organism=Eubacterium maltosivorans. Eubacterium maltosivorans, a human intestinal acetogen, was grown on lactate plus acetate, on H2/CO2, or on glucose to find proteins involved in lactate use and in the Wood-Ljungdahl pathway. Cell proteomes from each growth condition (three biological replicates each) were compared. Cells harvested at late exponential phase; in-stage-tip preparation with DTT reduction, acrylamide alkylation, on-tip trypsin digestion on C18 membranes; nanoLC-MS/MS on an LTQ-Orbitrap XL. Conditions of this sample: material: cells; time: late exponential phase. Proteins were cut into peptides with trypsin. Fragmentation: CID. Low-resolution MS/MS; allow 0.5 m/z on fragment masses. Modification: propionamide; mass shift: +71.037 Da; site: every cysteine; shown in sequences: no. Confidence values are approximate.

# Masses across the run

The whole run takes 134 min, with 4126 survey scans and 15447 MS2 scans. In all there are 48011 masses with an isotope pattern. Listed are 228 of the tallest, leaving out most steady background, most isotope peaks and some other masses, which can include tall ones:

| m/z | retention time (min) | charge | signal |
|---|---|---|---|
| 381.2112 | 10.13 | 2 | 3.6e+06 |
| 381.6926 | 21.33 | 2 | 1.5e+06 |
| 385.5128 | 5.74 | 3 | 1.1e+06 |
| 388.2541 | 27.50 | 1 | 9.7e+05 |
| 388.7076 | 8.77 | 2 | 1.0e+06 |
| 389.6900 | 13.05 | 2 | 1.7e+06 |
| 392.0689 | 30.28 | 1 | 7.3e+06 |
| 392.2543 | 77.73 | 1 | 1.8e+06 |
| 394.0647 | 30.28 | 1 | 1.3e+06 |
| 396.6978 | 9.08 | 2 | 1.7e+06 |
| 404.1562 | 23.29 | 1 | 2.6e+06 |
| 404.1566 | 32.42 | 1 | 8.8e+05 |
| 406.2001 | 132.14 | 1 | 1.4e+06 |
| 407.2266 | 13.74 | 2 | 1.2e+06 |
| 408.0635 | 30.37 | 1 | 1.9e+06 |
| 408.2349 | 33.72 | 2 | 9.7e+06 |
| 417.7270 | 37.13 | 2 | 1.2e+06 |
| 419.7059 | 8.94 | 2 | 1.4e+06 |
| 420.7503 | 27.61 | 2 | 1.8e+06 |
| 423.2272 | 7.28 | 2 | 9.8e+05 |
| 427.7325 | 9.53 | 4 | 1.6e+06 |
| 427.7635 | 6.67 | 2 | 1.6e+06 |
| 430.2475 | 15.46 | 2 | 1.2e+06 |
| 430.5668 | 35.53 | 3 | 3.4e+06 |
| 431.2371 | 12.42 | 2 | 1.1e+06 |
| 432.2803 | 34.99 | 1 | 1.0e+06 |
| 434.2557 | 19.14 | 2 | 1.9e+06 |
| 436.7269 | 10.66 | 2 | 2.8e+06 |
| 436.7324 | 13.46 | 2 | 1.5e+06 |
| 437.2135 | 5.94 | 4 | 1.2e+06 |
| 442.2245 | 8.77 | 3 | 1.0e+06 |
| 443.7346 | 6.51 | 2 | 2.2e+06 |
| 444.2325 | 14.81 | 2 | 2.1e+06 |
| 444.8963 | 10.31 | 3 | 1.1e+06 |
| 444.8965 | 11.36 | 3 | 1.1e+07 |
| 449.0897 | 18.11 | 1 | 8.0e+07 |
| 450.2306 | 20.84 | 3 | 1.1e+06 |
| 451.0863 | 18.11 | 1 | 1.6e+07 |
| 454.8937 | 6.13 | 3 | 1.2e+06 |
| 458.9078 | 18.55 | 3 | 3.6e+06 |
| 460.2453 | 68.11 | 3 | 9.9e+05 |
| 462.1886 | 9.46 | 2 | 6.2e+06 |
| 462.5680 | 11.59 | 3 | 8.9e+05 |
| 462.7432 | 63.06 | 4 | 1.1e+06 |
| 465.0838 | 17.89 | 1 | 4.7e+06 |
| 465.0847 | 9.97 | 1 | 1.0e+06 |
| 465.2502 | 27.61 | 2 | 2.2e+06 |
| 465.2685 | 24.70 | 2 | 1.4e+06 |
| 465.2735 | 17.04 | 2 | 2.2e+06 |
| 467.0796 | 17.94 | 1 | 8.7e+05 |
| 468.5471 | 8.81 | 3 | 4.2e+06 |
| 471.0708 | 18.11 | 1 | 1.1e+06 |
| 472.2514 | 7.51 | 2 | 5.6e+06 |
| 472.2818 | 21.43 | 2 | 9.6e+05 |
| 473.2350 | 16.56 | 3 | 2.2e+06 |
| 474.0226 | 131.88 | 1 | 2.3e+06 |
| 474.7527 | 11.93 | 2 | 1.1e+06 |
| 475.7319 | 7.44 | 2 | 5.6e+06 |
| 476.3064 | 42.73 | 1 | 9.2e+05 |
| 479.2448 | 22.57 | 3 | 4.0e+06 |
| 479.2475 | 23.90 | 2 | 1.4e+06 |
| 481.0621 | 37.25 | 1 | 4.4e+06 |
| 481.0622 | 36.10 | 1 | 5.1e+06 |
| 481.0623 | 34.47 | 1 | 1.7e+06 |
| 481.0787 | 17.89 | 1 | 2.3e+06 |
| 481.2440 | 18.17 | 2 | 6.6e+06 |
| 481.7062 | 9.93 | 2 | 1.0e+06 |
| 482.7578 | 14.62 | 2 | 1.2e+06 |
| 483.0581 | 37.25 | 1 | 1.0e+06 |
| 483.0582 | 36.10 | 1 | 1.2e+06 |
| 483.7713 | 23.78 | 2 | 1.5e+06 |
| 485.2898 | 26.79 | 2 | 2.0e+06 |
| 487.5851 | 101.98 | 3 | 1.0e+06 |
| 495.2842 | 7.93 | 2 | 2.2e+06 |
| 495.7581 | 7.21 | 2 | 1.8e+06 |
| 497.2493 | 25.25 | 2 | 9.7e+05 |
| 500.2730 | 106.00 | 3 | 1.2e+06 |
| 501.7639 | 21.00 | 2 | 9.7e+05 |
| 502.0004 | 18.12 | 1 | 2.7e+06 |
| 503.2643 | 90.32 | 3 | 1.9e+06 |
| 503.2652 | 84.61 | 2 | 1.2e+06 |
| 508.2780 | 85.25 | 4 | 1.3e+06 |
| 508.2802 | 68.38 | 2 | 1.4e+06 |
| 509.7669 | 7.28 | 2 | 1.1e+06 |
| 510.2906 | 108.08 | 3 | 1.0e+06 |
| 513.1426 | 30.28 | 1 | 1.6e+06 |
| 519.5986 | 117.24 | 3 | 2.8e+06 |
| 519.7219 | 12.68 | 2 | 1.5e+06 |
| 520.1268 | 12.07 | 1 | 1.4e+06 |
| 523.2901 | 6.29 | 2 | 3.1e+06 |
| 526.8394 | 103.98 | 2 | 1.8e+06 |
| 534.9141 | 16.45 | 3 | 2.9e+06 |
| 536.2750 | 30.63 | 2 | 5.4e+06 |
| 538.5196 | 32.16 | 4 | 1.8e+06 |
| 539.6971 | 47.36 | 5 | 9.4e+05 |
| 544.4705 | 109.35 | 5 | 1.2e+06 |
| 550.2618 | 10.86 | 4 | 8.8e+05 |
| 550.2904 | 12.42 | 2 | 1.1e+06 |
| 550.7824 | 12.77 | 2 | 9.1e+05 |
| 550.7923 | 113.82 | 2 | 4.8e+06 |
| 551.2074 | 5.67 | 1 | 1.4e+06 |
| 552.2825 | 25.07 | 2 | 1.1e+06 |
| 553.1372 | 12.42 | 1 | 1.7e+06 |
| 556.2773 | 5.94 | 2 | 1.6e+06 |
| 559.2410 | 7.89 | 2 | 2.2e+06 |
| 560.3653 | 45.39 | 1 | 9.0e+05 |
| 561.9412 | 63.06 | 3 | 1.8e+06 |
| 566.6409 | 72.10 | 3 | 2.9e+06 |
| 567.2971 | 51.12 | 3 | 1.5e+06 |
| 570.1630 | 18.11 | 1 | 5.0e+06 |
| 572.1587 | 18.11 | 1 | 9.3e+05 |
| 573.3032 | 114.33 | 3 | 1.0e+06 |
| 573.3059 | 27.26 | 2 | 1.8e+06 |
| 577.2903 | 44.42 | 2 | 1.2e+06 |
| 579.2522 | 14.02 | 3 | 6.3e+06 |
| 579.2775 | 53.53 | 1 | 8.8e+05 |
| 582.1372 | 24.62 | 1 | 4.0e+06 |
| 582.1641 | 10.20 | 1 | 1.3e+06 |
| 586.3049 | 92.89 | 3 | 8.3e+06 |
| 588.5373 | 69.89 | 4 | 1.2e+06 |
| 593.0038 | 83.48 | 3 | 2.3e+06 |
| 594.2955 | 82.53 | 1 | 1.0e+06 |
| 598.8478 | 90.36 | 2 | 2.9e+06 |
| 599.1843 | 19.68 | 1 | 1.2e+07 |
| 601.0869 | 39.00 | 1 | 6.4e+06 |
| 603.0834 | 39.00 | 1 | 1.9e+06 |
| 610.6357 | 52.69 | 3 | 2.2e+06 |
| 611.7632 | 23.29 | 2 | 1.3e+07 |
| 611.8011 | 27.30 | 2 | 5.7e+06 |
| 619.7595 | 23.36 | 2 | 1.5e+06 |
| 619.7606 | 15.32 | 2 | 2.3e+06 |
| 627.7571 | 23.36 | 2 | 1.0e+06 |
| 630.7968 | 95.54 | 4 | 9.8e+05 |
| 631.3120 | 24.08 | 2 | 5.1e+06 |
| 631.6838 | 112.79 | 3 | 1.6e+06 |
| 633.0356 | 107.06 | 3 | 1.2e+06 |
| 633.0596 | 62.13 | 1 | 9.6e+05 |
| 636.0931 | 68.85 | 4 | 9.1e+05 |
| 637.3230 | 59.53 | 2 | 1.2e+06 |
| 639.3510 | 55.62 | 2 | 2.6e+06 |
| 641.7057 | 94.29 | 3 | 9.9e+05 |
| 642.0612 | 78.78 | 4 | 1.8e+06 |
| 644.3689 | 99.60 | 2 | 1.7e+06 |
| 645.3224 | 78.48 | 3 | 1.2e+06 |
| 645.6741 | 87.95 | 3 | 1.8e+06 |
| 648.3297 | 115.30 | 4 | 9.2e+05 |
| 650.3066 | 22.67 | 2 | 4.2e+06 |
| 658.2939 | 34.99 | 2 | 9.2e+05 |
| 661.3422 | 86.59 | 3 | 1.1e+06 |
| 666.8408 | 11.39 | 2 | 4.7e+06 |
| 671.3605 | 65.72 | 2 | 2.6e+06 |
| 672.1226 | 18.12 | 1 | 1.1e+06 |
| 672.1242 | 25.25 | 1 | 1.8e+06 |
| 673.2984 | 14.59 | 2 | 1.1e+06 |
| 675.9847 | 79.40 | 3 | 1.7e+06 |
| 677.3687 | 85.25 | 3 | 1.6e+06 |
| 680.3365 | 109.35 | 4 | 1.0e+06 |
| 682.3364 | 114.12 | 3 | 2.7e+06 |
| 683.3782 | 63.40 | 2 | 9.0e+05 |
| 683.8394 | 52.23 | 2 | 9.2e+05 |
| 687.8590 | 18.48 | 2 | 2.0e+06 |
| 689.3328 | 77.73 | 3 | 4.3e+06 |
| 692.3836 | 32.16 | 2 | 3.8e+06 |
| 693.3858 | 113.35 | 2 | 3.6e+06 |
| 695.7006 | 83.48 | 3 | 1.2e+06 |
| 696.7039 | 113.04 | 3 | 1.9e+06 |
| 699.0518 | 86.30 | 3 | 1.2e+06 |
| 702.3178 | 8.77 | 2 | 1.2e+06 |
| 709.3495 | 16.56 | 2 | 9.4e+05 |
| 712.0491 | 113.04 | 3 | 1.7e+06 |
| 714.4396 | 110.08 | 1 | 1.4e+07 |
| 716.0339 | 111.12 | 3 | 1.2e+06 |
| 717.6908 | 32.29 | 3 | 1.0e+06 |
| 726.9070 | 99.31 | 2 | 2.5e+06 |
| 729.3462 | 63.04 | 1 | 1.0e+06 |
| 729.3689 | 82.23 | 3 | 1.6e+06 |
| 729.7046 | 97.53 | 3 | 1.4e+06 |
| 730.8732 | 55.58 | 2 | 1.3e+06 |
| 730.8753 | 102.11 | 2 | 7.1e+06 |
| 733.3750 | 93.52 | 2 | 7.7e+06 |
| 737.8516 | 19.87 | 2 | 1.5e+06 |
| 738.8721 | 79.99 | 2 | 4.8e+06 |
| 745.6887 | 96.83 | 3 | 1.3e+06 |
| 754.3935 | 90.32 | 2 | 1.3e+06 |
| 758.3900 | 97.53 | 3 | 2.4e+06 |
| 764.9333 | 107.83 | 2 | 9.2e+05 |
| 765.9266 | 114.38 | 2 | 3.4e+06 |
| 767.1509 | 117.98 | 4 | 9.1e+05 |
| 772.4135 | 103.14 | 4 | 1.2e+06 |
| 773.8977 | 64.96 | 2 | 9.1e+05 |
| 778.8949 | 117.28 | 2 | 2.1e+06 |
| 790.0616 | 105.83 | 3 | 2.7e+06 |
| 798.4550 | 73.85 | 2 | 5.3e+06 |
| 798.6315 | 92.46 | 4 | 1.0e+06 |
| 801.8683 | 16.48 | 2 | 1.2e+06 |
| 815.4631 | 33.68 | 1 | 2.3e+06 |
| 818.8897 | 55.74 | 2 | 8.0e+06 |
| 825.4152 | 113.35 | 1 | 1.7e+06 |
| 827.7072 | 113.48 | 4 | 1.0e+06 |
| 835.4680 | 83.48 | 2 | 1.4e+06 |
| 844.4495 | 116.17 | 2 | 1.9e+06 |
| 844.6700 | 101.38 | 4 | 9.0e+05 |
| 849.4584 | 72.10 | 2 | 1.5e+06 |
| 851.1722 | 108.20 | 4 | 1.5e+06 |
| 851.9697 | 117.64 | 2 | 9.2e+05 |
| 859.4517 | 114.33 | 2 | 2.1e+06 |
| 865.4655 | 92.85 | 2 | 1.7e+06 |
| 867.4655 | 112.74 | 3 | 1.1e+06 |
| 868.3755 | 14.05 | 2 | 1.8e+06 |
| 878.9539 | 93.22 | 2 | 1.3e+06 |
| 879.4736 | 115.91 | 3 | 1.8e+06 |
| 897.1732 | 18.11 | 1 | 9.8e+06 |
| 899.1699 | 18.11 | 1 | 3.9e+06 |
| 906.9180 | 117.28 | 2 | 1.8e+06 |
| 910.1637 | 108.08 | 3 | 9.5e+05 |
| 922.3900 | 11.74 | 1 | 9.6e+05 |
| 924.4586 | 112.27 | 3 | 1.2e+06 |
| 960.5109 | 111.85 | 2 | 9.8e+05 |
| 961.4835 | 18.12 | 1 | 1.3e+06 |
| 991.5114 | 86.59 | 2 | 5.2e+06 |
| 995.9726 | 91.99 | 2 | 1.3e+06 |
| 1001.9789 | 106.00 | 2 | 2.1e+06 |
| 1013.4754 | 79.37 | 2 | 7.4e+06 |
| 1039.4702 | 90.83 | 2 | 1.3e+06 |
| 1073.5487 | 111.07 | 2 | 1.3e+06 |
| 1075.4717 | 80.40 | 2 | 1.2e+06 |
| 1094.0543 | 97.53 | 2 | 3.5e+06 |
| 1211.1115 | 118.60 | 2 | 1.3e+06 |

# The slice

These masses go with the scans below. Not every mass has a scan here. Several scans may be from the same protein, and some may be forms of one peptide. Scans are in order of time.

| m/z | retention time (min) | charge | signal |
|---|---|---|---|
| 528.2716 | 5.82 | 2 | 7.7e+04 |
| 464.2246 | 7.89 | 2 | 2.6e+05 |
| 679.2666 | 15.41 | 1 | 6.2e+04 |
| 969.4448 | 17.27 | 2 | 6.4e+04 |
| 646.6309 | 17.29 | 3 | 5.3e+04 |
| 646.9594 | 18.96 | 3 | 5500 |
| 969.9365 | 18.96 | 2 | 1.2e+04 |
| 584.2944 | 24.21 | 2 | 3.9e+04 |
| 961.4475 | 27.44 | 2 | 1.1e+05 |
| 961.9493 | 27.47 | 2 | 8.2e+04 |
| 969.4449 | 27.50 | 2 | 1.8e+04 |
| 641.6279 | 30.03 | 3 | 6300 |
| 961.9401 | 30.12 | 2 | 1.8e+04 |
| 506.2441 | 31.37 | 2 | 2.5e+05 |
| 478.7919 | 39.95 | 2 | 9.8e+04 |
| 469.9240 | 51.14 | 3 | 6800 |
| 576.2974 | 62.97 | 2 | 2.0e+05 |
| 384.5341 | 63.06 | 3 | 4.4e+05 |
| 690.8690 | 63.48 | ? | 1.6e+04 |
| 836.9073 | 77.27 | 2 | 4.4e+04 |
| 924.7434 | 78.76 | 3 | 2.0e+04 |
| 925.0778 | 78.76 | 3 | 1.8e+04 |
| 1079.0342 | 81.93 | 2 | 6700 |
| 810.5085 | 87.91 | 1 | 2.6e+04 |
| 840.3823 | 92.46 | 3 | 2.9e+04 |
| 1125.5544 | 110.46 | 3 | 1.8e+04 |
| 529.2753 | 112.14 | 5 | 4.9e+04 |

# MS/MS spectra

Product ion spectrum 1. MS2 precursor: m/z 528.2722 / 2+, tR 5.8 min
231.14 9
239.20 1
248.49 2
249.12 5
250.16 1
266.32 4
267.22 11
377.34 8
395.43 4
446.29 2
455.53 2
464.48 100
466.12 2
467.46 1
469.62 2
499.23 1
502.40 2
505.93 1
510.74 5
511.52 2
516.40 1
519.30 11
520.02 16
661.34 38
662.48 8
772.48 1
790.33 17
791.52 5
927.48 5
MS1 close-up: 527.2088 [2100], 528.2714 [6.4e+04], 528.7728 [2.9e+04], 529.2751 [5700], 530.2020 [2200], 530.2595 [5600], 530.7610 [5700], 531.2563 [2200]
Peptide: KHEPFQNR [90%]
Protein: short-chain-enoyl-CoA hydratase (CPZ25_015200, A0A4P9CAJ7)
Peak identities:
b2-NH3	249.12
b2	266.32
b3-H2O	377.34
b3	395.43
y7²⁺	464.48
precursor-H2O²⁺	519.30
y5	661.34
y5 M+1	662.48
y6	790.33
y6 M+1	791.52
y7	927.48

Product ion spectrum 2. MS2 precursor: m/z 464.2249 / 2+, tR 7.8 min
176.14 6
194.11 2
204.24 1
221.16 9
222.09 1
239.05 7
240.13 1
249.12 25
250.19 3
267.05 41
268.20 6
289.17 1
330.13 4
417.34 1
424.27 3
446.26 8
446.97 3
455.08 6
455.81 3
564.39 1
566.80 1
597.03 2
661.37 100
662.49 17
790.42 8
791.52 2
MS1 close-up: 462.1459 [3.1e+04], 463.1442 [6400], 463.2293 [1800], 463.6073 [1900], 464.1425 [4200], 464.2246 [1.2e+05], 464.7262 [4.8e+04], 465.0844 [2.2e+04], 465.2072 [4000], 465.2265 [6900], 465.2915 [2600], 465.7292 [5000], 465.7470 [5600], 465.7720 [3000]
Against scan 1, this peptide measures about 128.09 Da lighter. Shared peaks include scan 1's y5 and y6. Shifted by that mass: that scan's b3 to 267.05 (b2 here).
Peptide: HEPFQNR [99%]
Protein: short-chain-enoyl-CoA hydratase (CPZ25_015200, A0A4P9CAJ7)
Peak identities:
a2	239.05
b2-H2O	249.12
b2	267.05
y2	289.17
y3	417.34
y5	661.37
y5 M+1	662.49
y6	790.42
y6 M+1	791.52

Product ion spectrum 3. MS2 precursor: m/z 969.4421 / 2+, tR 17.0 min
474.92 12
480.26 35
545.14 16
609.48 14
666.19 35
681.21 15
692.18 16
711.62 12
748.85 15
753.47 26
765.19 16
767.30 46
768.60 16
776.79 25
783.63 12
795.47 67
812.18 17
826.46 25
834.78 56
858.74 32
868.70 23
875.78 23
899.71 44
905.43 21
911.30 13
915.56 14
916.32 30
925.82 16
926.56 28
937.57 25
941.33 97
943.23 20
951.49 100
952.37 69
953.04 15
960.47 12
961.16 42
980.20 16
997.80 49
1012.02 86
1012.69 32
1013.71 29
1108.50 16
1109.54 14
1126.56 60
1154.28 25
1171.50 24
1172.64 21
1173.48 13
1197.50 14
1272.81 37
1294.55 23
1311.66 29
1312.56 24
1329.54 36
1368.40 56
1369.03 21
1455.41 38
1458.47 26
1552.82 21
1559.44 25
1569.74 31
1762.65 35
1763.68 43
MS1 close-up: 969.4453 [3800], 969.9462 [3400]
Peptide: AVVVNSGNANACTGETGM[Oxidation]R [99%]
Protein: Arginine biosynthesis bifunctional protein ArgJ (argJ, A0A4P9C6S4)
Peak identities:
y4	480.26
b7-H2O or y5	609.48
y6	666.19
y7	767.30
b9	812.18
y16²⁺	834.78
b10	926.56
y8	941.33
precursor-H2O²⁺	960.47
y9	1012.69
y10-H2O	1108.50
y10-H2O M+1	1109.54
y10	1126.56
b12	1171.50
b12 M+1	1172.64
y11	1197.50
b13	1272.81
y12-NH3	1294.55
y12 or b14-H2O	1311.66
b14	1329.54
y13	1368.40
y14	1455.41
b15	1458.47
b16	1559.44
y15	1569.74
b18	1763.68

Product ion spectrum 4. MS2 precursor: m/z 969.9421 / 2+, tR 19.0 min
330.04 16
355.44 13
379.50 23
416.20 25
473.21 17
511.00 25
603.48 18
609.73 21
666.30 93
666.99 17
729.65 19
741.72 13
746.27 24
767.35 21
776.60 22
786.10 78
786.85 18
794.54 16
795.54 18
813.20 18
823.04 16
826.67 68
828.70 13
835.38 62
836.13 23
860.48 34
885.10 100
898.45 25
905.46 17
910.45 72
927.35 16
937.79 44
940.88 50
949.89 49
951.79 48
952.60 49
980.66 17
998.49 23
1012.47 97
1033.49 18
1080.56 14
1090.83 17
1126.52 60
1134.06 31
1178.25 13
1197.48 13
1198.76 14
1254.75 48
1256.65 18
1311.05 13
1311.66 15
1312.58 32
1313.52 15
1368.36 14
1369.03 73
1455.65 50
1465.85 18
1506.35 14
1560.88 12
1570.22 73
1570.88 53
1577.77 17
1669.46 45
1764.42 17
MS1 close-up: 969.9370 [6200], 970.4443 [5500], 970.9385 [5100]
Compared with scan 3, this peptide measures about 1.00 Da heavier. Shared peaks include scan 3's y6, y7, y9, y10, y11 and y14.
Peptide: AVVVN[Deamidated]SGNANACTGETGM[Oxidation]R [98%]
Protein: Arginine biosynthesis bifunctional protein ArgJ (argJ, A0A4P9C6S4)
Peak identities:
y6	666.30
y7	767.35
y15²⁺	786.10
b9-H2O	795.54
y16²⁺	835.38
y17²⁺	885.10
b10-NH3	910.45
b10	927.35
b11-H2O	980.66
b11	998.49
y9	1012.47
y10	1126.52
y11	1197.48
b13-NH3	1256.65
y12	1311.66
b14-H2O	1312.58
b14-H2O M+1	1313.52
y14	1455.65
b16	1560.88
y15	1570.88
y16	1669.46

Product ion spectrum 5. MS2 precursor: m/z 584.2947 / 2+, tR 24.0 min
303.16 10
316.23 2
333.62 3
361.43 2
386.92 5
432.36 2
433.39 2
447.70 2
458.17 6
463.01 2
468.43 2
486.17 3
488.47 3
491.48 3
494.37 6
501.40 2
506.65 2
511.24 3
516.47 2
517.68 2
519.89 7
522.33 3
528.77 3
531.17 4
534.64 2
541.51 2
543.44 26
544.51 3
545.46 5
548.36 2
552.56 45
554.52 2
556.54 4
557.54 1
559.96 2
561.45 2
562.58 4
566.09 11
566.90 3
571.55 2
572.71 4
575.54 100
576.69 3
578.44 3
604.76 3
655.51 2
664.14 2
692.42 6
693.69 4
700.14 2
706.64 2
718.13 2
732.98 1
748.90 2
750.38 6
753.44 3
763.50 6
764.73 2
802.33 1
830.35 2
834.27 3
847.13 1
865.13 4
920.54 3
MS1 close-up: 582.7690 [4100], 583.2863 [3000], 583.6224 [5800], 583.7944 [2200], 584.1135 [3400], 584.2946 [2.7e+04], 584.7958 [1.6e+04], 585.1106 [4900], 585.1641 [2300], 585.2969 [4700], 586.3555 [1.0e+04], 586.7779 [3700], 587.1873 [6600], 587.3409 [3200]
Peptide: EGM[Oxidation]AAFLEKR [99%]
Protein: short-chain-enoyl-CoA hydratase (CPZ25_015200, A0A4P9CAJ7)
Peak identities:
y2	303.16
b5-H2O	458.17
y4	545.46
precursor-H2O²⁺	575.54
y5	692.42
y6	763.50

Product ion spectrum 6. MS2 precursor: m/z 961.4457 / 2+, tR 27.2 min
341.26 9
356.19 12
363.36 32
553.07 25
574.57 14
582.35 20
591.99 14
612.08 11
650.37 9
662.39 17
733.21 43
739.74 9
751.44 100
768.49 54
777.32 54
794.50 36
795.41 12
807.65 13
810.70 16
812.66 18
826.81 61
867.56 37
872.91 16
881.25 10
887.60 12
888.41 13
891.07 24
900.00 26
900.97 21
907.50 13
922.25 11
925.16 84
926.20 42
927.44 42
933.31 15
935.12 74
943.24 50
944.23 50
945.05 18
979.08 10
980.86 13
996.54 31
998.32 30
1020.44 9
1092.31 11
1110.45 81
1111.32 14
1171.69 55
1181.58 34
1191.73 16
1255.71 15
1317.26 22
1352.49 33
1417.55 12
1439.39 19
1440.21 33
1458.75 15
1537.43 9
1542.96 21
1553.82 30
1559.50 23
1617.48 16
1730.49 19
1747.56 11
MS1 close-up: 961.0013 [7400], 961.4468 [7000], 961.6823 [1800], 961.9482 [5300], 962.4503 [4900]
Compared with scan 3, the neutral mass is about 15.99 Da lighter. The peaks in common include scan 3's b9, b12 and b15. Shifted by that mass: scan 3's y6 to 650.37, y7 to 751.44, y9 to 996.54, y10 to 1110.45, y11 to 1181.58.
Peptide: AVVVNSGNANACTGETGMR [99%]
Protein: Arginine biosynthesis bifunctional protein ArgJ (argJ, A0A4P9C6S4)
Peak identities:
a4	341.26
y3	363.36
y6	650.37
y7	751.44
y15²⁺	777.32
b9-H2O	794.50
b9-H2O M+1	795.41
b9	812.66
y16²⁺	826.81
y8-H2O	907.50
y9	996.54
y10	1110.45
y10 M+1	1111.32
b12	1171.69
y11	1181.58
b13-NH3	1255.71
y13	1352.49
b15	1458.75
y15	1553.82

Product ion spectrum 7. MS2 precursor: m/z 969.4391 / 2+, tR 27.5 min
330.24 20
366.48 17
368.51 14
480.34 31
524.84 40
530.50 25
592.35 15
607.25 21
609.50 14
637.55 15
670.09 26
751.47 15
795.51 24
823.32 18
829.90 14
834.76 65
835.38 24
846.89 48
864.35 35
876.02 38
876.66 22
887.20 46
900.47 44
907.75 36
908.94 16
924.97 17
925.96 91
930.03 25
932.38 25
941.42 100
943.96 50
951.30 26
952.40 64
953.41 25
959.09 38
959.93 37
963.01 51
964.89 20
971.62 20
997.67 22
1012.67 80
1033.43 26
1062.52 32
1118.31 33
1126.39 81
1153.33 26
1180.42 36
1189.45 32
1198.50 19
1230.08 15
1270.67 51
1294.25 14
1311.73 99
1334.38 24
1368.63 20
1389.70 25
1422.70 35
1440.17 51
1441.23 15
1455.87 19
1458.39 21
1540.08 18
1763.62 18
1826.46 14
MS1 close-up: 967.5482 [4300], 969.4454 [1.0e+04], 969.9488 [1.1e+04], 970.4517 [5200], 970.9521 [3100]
The same precursor as scan 3, but 10 min later. The peaks in common include that scan's b18, y4, y8, y9, y10, y13, y14 and y16²⁺.
Peptide: AVVVNSGNANACTGETGM[Oxidation]R [99%]
Protein: Arginine biosynthesis bifunctional protein ArgJ (argJ, A0A4P9C6S4)
Peak identities:
y4	480.34
y5-NH3	592.35
y5 or b7-H2O	609.50
b9-NH3	795.51
y16²⁺	834.76
y18-H2O²⁺	924.97
y8	941.42
b11	997.67
y9	1012.67
y10	1126.39
y12	1311.73
y13	1368.63
y14	1455.87
b18	1763.62

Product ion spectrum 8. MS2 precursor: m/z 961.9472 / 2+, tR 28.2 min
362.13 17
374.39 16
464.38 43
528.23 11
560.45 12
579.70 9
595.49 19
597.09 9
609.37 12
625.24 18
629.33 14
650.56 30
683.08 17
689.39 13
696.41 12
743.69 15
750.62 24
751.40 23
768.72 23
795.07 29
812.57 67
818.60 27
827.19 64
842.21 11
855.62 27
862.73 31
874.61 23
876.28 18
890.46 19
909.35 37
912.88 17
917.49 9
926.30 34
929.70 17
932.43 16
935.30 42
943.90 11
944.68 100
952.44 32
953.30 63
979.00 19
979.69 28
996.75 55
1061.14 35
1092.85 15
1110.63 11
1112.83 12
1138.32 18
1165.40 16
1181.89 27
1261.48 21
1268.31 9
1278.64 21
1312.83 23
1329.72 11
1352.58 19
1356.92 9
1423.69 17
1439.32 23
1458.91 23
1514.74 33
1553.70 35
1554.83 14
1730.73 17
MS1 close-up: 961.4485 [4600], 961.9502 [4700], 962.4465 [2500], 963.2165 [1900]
Peptide: AVVVNSGNANACTGETGMR isolated at M+1 [99%]
Protein: Arginine biosynthesis bifunctional protein ArgJ (argJ, A0A4P9C6S4)
Peak identities:
y4	464.38
b7-H2O	609.37
y6	650.56
b9	812.57
y16²⁺	827.19
y18²⁺	926.30
precursor-H2O²⁺	952.44
b11-H2O	979.69
y9	996.75
y10	1110.63
y11	1181.89
y12-NH3	1278.64
b14-NH3	1312.83
b14	1329.72
y13	1352.58
b15	1458.91
y15	1553.70
y15 M+1	1554.83

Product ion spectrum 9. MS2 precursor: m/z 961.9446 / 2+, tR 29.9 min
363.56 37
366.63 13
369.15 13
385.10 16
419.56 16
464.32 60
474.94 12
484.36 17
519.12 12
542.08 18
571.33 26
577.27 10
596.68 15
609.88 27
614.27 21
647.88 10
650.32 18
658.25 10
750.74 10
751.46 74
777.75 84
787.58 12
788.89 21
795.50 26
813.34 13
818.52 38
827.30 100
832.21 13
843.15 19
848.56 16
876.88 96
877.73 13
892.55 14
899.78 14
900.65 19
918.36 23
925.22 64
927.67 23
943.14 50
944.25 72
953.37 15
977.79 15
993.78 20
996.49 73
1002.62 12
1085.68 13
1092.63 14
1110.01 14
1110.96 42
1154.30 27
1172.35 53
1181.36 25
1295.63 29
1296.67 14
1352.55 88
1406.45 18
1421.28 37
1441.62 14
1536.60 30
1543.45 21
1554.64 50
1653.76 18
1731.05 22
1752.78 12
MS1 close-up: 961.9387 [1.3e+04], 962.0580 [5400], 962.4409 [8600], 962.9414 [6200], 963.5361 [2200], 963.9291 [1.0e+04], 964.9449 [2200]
Against scan 6, this peptide measures about 1.00 Da heavier. The peaks in common include that scan's y6, y7, y9, y11, y13, y15²⁺ and y16²⁺.
Peptide: AVVVN[Deamidated]SGNANACTGETGMR [98%]
Protein: Arginine biosynthesis bifunctional protein ArgJ (argJ, A0A4P9C6S4)
Peak identities:
b4	369.15
y4	464.32
b5	484.36
b6	571.33
y6	650.32
y7	751.46
y15²⁺	777.75
b9-H2O	795.50
b9	813.34
y16²⁺	827.30
y17²⁺	876.88
y8	925.22
b10	927.67
y9	996.49
b12	1172.35
y11	1181.36
y12	1295.63
y12 M+1	1296.67
y13	1352.55
b15-H2O	1441.62
y15	1554.64
y16	1653.76
y17	1752.78

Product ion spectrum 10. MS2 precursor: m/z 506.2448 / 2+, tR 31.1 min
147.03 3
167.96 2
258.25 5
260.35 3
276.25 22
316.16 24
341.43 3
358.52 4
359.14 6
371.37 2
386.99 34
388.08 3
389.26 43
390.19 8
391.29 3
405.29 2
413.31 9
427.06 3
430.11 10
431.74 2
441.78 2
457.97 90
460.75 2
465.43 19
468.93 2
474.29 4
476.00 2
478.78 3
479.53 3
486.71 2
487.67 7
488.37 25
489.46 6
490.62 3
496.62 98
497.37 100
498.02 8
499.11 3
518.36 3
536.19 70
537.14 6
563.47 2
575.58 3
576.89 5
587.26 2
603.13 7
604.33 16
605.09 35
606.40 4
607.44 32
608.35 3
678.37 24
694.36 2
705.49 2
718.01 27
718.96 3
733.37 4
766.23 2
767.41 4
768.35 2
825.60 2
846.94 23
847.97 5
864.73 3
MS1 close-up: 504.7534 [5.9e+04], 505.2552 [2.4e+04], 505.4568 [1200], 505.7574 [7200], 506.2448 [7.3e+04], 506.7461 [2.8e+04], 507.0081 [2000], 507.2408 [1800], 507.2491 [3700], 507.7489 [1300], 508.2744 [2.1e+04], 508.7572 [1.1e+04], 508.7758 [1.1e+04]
Against scan 5, the neutral mass is about 156.10 Da lighter. Shifted by that mass: scan 5's y2 to 147.03 (y1 here), y4 to 389.26 (y3 here), y5 to 536.19 (y4 here), y6 to 607.44 (y5 here).
Peptide: EGM[Oxidation]AAFLEK [99%]
Protein: short-chain-enoyl-CoA hydratase (CPZ25_015200, A0A4P9CAJ7)
Peak identities:
y1	147.03
y2-H2O	258.25
y2	276.25
b3-H2O	316.16
y3	389.26
y3 M+1	390.19
b4	405.29
y7²⁺	413.31
precursor-H2O²⁺	497.37
y4-H2O	518.36
y4	536.19
y4 M+1	537.14
y5	607.44
y5 M+1	608.35
y6	678.37

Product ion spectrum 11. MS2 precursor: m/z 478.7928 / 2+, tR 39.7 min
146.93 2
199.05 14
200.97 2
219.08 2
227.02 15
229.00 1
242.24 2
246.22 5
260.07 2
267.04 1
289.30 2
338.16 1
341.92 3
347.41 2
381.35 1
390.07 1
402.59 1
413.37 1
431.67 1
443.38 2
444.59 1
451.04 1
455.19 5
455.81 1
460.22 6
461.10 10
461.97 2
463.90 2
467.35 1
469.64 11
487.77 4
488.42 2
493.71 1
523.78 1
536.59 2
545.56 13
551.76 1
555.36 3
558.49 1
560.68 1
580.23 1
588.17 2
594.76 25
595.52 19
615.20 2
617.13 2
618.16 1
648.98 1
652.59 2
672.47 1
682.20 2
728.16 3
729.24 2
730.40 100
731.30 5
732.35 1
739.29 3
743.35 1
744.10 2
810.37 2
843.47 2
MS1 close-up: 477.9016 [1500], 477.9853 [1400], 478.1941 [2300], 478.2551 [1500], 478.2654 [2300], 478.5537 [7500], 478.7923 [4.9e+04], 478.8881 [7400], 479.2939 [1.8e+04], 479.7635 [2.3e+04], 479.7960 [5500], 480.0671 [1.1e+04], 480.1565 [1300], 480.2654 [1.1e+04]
Peptide: IIDGGVLAAK [99%]
Protein: Arginine biosynthesis bifunctional protein ArgJ (argJ, A0A4P9C6S4)
Peak identities:
a2	199.05
y2-NH3	200.97
b2	227.02
y3	289.30
precursor-H2O²⁺	469.64
b6	555.36
y7	615.20
y8	730.40
y8 M+1	731.30
b8	739.29
b9	810.37
y9	843.47

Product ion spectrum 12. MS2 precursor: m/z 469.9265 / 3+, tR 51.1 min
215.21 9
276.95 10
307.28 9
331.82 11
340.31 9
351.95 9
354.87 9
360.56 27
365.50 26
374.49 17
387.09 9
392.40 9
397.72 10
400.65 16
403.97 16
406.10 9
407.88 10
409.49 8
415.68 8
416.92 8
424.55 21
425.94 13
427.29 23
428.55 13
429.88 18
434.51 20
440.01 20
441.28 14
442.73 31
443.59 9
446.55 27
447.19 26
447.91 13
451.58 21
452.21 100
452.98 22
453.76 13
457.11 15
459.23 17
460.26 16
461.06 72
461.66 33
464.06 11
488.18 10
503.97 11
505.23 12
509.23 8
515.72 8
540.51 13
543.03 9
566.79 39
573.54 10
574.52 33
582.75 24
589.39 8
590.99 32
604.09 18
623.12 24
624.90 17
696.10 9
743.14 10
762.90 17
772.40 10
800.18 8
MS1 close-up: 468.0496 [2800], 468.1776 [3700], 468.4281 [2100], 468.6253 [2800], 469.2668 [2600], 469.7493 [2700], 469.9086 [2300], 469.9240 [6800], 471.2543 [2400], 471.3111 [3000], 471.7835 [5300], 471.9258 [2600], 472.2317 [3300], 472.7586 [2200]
Peptide: no peptide assigned

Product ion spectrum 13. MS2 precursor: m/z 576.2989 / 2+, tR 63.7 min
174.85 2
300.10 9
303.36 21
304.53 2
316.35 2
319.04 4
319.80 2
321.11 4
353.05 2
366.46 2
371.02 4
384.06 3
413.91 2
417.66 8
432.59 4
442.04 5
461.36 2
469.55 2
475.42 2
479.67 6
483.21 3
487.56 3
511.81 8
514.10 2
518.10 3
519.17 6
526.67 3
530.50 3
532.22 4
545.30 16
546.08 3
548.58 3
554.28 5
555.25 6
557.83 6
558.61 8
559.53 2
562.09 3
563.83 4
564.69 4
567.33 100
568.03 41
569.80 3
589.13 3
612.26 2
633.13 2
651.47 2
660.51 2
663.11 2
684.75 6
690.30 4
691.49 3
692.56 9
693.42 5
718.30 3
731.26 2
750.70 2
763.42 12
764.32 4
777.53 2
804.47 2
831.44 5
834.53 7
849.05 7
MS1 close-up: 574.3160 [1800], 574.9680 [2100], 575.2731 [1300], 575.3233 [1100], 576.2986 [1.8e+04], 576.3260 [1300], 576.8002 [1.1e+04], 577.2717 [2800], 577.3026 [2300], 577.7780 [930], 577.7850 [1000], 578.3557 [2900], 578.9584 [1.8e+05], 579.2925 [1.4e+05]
Compared with scan 5, the neutral mass is about 15.99 Da lighter. Shared peaks include that scan's y2, y4, y5 and y6.
Peptide: EGMAAFLEKR [99%]
Protein: short-chain-enoyl-CoA hydratase (CPZ25_015200, A0A4P9CAJ7)
Peak identities:
b3-H2O	300.10
y2	303.36
y7²⁺	417.66
y9²⁺	511.81
y4	545.30
precursor-H2O²⁺	567.33
y5	692.56
y5 M+1	693.42
y6	763.42
y6 M+1	764.32
b8-H2O	831.44
y7	834.53

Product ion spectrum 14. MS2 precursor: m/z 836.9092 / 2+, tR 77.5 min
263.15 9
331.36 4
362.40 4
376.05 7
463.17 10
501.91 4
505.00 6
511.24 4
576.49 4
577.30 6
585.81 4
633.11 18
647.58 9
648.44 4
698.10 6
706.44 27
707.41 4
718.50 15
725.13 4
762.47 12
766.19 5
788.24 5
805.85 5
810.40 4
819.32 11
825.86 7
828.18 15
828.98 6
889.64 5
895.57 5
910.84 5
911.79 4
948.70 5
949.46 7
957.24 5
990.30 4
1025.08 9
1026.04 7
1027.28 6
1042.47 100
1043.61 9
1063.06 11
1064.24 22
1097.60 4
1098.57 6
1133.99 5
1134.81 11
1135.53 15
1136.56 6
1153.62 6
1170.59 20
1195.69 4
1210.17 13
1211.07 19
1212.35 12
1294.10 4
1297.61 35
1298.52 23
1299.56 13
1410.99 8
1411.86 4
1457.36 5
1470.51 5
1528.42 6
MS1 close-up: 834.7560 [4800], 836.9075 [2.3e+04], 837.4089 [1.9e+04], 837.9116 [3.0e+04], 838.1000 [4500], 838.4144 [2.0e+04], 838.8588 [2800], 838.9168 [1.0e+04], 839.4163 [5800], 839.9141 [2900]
Peptide: VYIYADDADALTSAGK [99%]
Protein: MBL fold metallo-hydrolase (CPZ25_019130, A0A4P9CCH1)
Peak identities:
b2	263.15
y4	362.40
b3	376.05
y5	463.17
a4	511.24
y6	576.49
y7	647.58
y7 M+1	648.44
y8	762.47
precursor-H2O²⁺	828.18
b10	1097.60
y12	1134.81
y13	1297.61
y13 M+1	1298.52

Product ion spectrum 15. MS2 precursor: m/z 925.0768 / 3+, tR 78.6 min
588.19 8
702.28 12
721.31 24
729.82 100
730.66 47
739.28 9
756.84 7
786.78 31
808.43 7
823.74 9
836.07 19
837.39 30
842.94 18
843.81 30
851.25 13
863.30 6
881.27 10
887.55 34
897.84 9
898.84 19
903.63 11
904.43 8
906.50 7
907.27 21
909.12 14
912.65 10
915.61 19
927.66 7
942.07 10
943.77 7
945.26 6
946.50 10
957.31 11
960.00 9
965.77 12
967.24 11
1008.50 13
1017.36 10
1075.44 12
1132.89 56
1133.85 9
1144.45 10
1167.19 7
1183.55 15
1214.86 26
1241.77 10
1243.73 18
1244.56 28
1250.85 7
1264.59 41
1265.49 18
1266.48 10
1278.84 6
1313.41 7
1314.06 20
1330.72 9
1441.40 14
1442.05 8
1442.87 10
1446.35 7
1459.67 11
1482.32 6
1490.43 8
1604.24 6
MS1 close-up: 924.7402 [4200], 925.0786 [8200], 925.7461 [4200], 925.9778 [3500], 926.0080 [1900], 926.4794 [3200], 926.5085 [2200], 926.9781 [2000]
Peptide: LMTYDDDM[Oxidation]TVLPGHGENTDIAYER isolated at M+1 [80%] / LMTYDDDM[Oxidation]TVLPGHGEN[Deamidated]TDIAYER [10%]
Protein: MBL fold metallo-hydrolase (CPZ25_019130, A0A4P9CCH1)
Peak identities, taking the likeliest candidate:
y13²⁺	729.82
b6	739.28
y14²⁺	786.78
y15²⁺	836.07
y22³⁺	843.81
y17²⁺	960.00
y18-H2O²⁺	1008.50
y18²⁺	1017.36
y19²⁺	1075.44
y20²⁺	1132.89
b21-H2O²⁺	1144.45
b10-H2O	1183.55
y22²⁺	1264.59

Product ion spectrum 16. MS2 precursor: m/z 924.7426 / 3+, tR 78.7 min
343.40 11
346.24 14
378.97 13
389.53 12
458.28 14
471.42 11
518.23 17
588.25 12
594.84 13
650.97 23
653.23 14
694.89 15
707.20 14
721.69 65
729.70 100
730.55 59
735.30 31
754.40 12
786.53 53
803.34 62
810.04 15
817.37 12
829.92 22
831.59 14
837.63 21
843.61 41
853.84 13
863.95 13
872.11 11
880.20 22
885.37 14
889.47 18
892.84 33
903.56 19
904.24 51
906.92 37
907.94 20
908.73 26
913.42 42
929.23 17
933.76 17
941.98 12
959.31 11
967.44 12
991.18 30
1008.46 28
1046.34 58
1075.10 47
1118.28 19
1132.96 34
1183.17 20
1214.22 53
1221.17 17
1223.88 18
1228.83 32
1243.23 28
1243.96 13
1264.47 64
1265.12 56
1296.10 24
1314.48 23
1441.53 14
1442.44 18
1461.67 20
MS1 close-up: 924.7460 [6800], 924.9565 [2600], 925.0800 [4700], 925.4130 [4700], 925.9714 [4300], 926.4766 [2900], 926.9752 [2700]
Peptide: LMTYDDDM[Oxidation]TVLPGHGENTDIAYER [99%]
Protein: MBL fold metallo-hydrolase (CPZ25_019130, A0A4P9CCH1)
Peak identities:
b3	346.24
y13²⁺	729.70
b13²⁺	735.30
y14²⁺	786.53
b14²⁺	803.34
y21³⁺	810.04
y22³⁺	843.61
y19²⁺	1075.10
b20²⁺	1118.28
y20²⁺	1132.96
y21²⁺	1214.22
y22²⁺	1264.47
b11	1314.48

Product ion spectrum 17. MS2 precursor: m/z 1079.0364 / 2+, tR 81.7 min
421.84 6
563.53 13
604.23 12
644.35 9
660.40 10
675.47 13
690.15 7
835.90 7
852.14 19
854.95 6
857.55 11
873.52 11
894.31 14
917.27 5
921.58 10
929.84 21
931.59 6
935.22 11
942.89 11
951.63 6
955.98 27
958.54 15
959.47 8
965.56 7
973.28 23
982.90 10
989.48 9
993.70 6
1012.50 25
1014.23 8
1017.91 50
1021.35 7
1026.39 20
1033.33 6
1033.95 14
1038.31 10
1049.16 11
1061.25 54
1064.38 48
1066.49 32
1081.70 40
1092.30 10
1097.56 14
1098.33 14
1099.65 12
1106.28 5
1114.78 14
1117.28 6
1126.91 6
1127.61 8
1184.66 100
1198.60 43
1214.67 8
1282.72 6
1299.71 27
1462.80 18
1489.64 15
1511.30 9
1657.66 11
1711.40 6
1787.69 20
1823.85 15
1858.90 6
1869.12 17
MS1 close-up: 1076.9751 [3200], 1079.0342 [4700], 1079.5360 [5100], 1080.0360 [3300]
Peptide: ANIAPIDYDPGASEVNQINR [90%]
Protein: 2-hydroxyglutaryl-CoA dehydratase (CPZ25_003190, A0A4P9C6Y8)
Peak identities:
b6-NH3	563.53
y5	644.35
b9	973.28
y9-H2O	1012.50
a11	1099.65
b11	1127.61
y11	1184.66
b12	1198.60
y12-NH3	1282.72
y12	1299.71
y13	1462.80
y16	1787.69
y17	1858.90
b18	1869.12

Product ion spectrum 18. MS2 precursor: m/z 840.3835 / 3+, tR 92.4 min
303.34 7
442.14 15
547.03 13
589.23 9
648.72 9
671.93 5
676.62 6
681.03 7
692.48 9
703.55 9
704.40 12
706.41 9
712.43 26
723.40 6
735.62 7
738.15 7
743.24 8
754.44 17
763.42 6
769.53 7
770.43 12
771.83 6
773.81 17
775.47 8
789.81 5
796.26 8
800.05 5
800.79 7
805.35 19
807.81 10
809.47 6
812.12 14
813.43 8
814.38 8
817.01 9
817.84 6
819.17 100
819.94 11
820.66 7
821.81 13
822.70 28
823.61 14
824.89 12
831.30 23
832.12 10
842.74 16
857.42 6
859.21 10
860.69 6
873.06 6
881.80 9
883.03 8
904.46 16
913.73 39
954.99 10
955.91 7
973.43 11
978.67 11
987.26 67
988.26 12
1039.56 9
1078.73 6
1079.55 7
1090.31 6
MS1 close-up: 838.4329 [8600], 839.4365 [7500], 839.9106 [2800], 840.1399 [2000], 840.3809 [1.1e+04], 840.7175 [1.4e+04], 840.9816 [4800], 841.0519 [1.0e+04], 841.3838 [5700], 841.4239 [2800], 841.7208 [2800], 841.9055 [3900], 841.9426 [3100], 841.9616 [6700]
Compared with scan 5, this peptide measures about 1351.55 Da heavier. The peaks in common include that scan's y2, y5 and y6.
Peptide: [Gln->pyro-Glu]-QFGGCFESADQKEGM[Oxidation]AAFLEKR [99%]
Protein: short-chain-enoyl-CoA hydratase (CPZ25_015200, A0A4P9CAJ7)
Peak identities:
y2	303.34
b5	547.03
y11²⁺	648.72
y5	692.48
y12-H2O²⁺	703.55
y12²⁺	712.43
y6	763.42
b7-H2O or y14²⁺	805.35
y16²⁺	913.73
y17²⁺	987.26

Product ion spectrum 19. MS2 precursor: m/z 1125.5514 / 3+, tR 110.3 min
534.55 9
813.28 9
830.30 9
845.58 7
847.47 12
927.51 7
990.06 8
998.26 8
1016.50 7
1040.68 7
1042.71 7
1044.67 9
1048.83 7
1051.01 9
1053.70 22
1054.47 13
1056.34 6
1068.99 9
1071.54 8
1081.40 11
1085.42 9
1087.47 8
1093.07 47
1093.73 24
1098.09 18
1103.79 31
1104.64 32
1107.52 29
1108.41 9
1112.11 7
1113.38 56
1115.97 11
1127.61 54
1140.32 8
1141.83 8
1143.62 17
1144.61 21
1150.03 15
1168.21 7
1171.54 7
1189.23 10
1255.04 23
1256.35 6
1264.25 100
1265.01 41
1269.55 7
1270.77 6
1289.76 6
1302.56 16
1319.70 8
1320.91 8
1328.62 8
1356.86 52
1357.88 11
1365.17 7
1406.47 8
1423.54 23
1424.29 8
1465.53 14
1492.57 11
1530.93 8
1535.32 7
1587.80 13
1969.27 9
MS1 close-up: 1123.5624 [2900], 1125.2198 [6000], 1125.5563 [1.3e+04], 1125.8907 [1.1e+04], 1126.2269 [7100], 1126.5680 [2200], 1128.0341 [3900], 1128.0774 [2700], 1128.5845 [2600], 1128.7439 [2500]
Peptide: NLSTM[Oxidation]VGQPMNPGPADVLLHDGDEVEIGPNIK isolated at M+1 [90%]
Protein: MBL fold metallo-hydrolase (CPZ25_019130, A0A4P9CCH1)
Peak identities:
b8-NH3	830.30
b8	847.47
b9-NH3	927.51
y19²⁺	1016.50
y20²⁺	1044.67
y31³⁺	1087.47
y21²⁺	1093.07
y10	1113.38
y22²⁺	1150.03
b11-H2O	1171.54
y24-H2O²⁺	1255.04
y24²⁺	1264.25
b12-NH3	1269.55
b25²⁺	1302.56
y25²⁺	1328.62
y26²⁺	1356.86
y27²⁺	1406.47
b27²⁺ or b14-NH3	1423.54

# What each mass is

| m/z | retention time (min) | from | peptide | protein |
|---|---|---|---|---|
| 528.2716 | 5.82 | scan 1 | KHEPFQNR | short-chain-enoyl-CoA hydratase (A0A4P9CAJ7) |
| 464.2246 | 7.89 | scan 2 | HEPFQNR | short-chain-enoyl-CoA hydratase (A0A4P9CAJ7) |
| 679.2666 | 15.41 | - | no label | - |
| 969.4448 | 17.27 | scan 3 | AVVVNSGNANACTGETGM[Oxidation]R | argJ |
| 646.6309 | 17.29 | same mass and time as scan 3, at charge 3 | AVVVNSGNANACTGETGM[Oxidation]R | argJ |
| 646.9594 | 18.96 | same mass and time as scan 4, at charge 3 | AVVVN[Deamidated]SGNANACTGETGM[Oxidation]R | argJ |
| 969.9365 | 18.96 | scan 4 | AVVVN[Deamidated]SGNANACTGETGM[Oxidation]R | argJ |
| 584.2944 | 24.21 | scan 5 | EGM[Oxidation]AAFLEKR | short-chain-enoyl-CoA hydratase (A0A4P9CAJ7) |
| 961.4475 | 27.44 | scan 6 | AVVVNSGNANACTGETGMR | argJ |
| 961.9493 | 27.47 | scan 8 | AVVVNSGNANACTGETGMR isolated at M+1 | argJ |
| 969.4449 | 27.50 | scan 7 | AVVVNSGNANACTGETGM[Oxidation]R | argJ |
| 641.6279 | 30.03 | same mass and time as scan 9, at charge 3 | AVVVN[Deamidated]SGNANACTGETGMR | argJ |
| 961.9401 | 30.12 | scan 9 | AVVVN[Deamidated]SGNANACTGETGMR | argJ |
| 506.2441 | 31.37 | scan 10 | EGM[Oxidation]AAFLEK | short-chain-enoyl-CoA hydratase (A0A4P9CAJ7) |
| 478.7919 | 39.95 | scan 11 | IIDGGVLAAK | argJ |
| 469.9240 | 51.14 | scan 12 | no label | - |
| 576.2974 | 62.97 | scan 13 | EGMAAFLEKR | short-chain-enoyl-CoA hydratase (A0A4P9CAJ7) |
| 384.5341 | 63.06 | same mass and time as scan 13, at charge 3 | EGMAAFLEKR | short-chain-enoyl-CoA hydratase (A0A4P9CAJ7) |
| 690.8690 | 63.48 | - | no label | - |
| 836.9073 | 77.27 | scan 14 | VYIYADDADALTSAGK | MBL fold metallo-hydrolase (A0A4P9CCH1) |
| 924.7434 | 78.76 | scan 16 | LMTYDDDM[Oxidation]TVLPGHGENTDIAYER | MBL fold metallo-hydrolase (A0A4P9CCH1) |
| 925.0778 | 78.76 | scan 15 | LMTYDDDM[Oxidation]TVLPGHGENTDIAYER isolated at M+1 (uncertain) | MBL fold metallo-hydrolase (A0A4P9CCH1) |
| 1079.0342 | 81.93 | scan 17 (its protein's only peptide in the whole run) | ANIAPIDYDPGASEVNQINR | 2-hydroxyglutaryl-CoA dehydratase (A0A4P9C6Y8) (rests on one peptide) |
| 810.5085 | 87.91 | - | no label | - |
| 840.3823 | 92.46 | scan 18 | [Gln->pyro-Glu]-QFGGCFESADQKEGM[Oxidation]AAFLEKR | short-chain-enoyl-CoA hydratase (A0A4P9CAJ7) |
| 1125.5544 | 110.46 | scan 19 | NLSTM[Oxidation]VGQPMNPGPADVLLHDGDEVEIGPNIK isolated at M+1 | MBL fold metallo-hydrolase (A0A4P9CCH1) |
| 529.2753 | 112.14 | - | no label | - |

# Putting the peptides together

- Scans 1, 2, 5, 10, 13 and 18: 5 peptides of short-chain-enoyl-CoA hydratase (CPZ25_015200, A0A4P9CAJ7). These scans cover residues 229-258 of its 258 residues.
- Scans 3, 4, 6, 7, 8, 9 and 11: 2 peptides of Arginine biosynthesis bifunctional protein ArgJ (argJ, A0A4P9C6S4). These scans cover residues 3-12 and 71-89 of its 410 residues.
- Scans 14, 15, 16 and 19: 3 peptides of MBL fold metallo-hydrolase (CPZ25_019130, A0A4P9CCH1). These scans cover residues 77-124 and 177-200 of its 209 residues.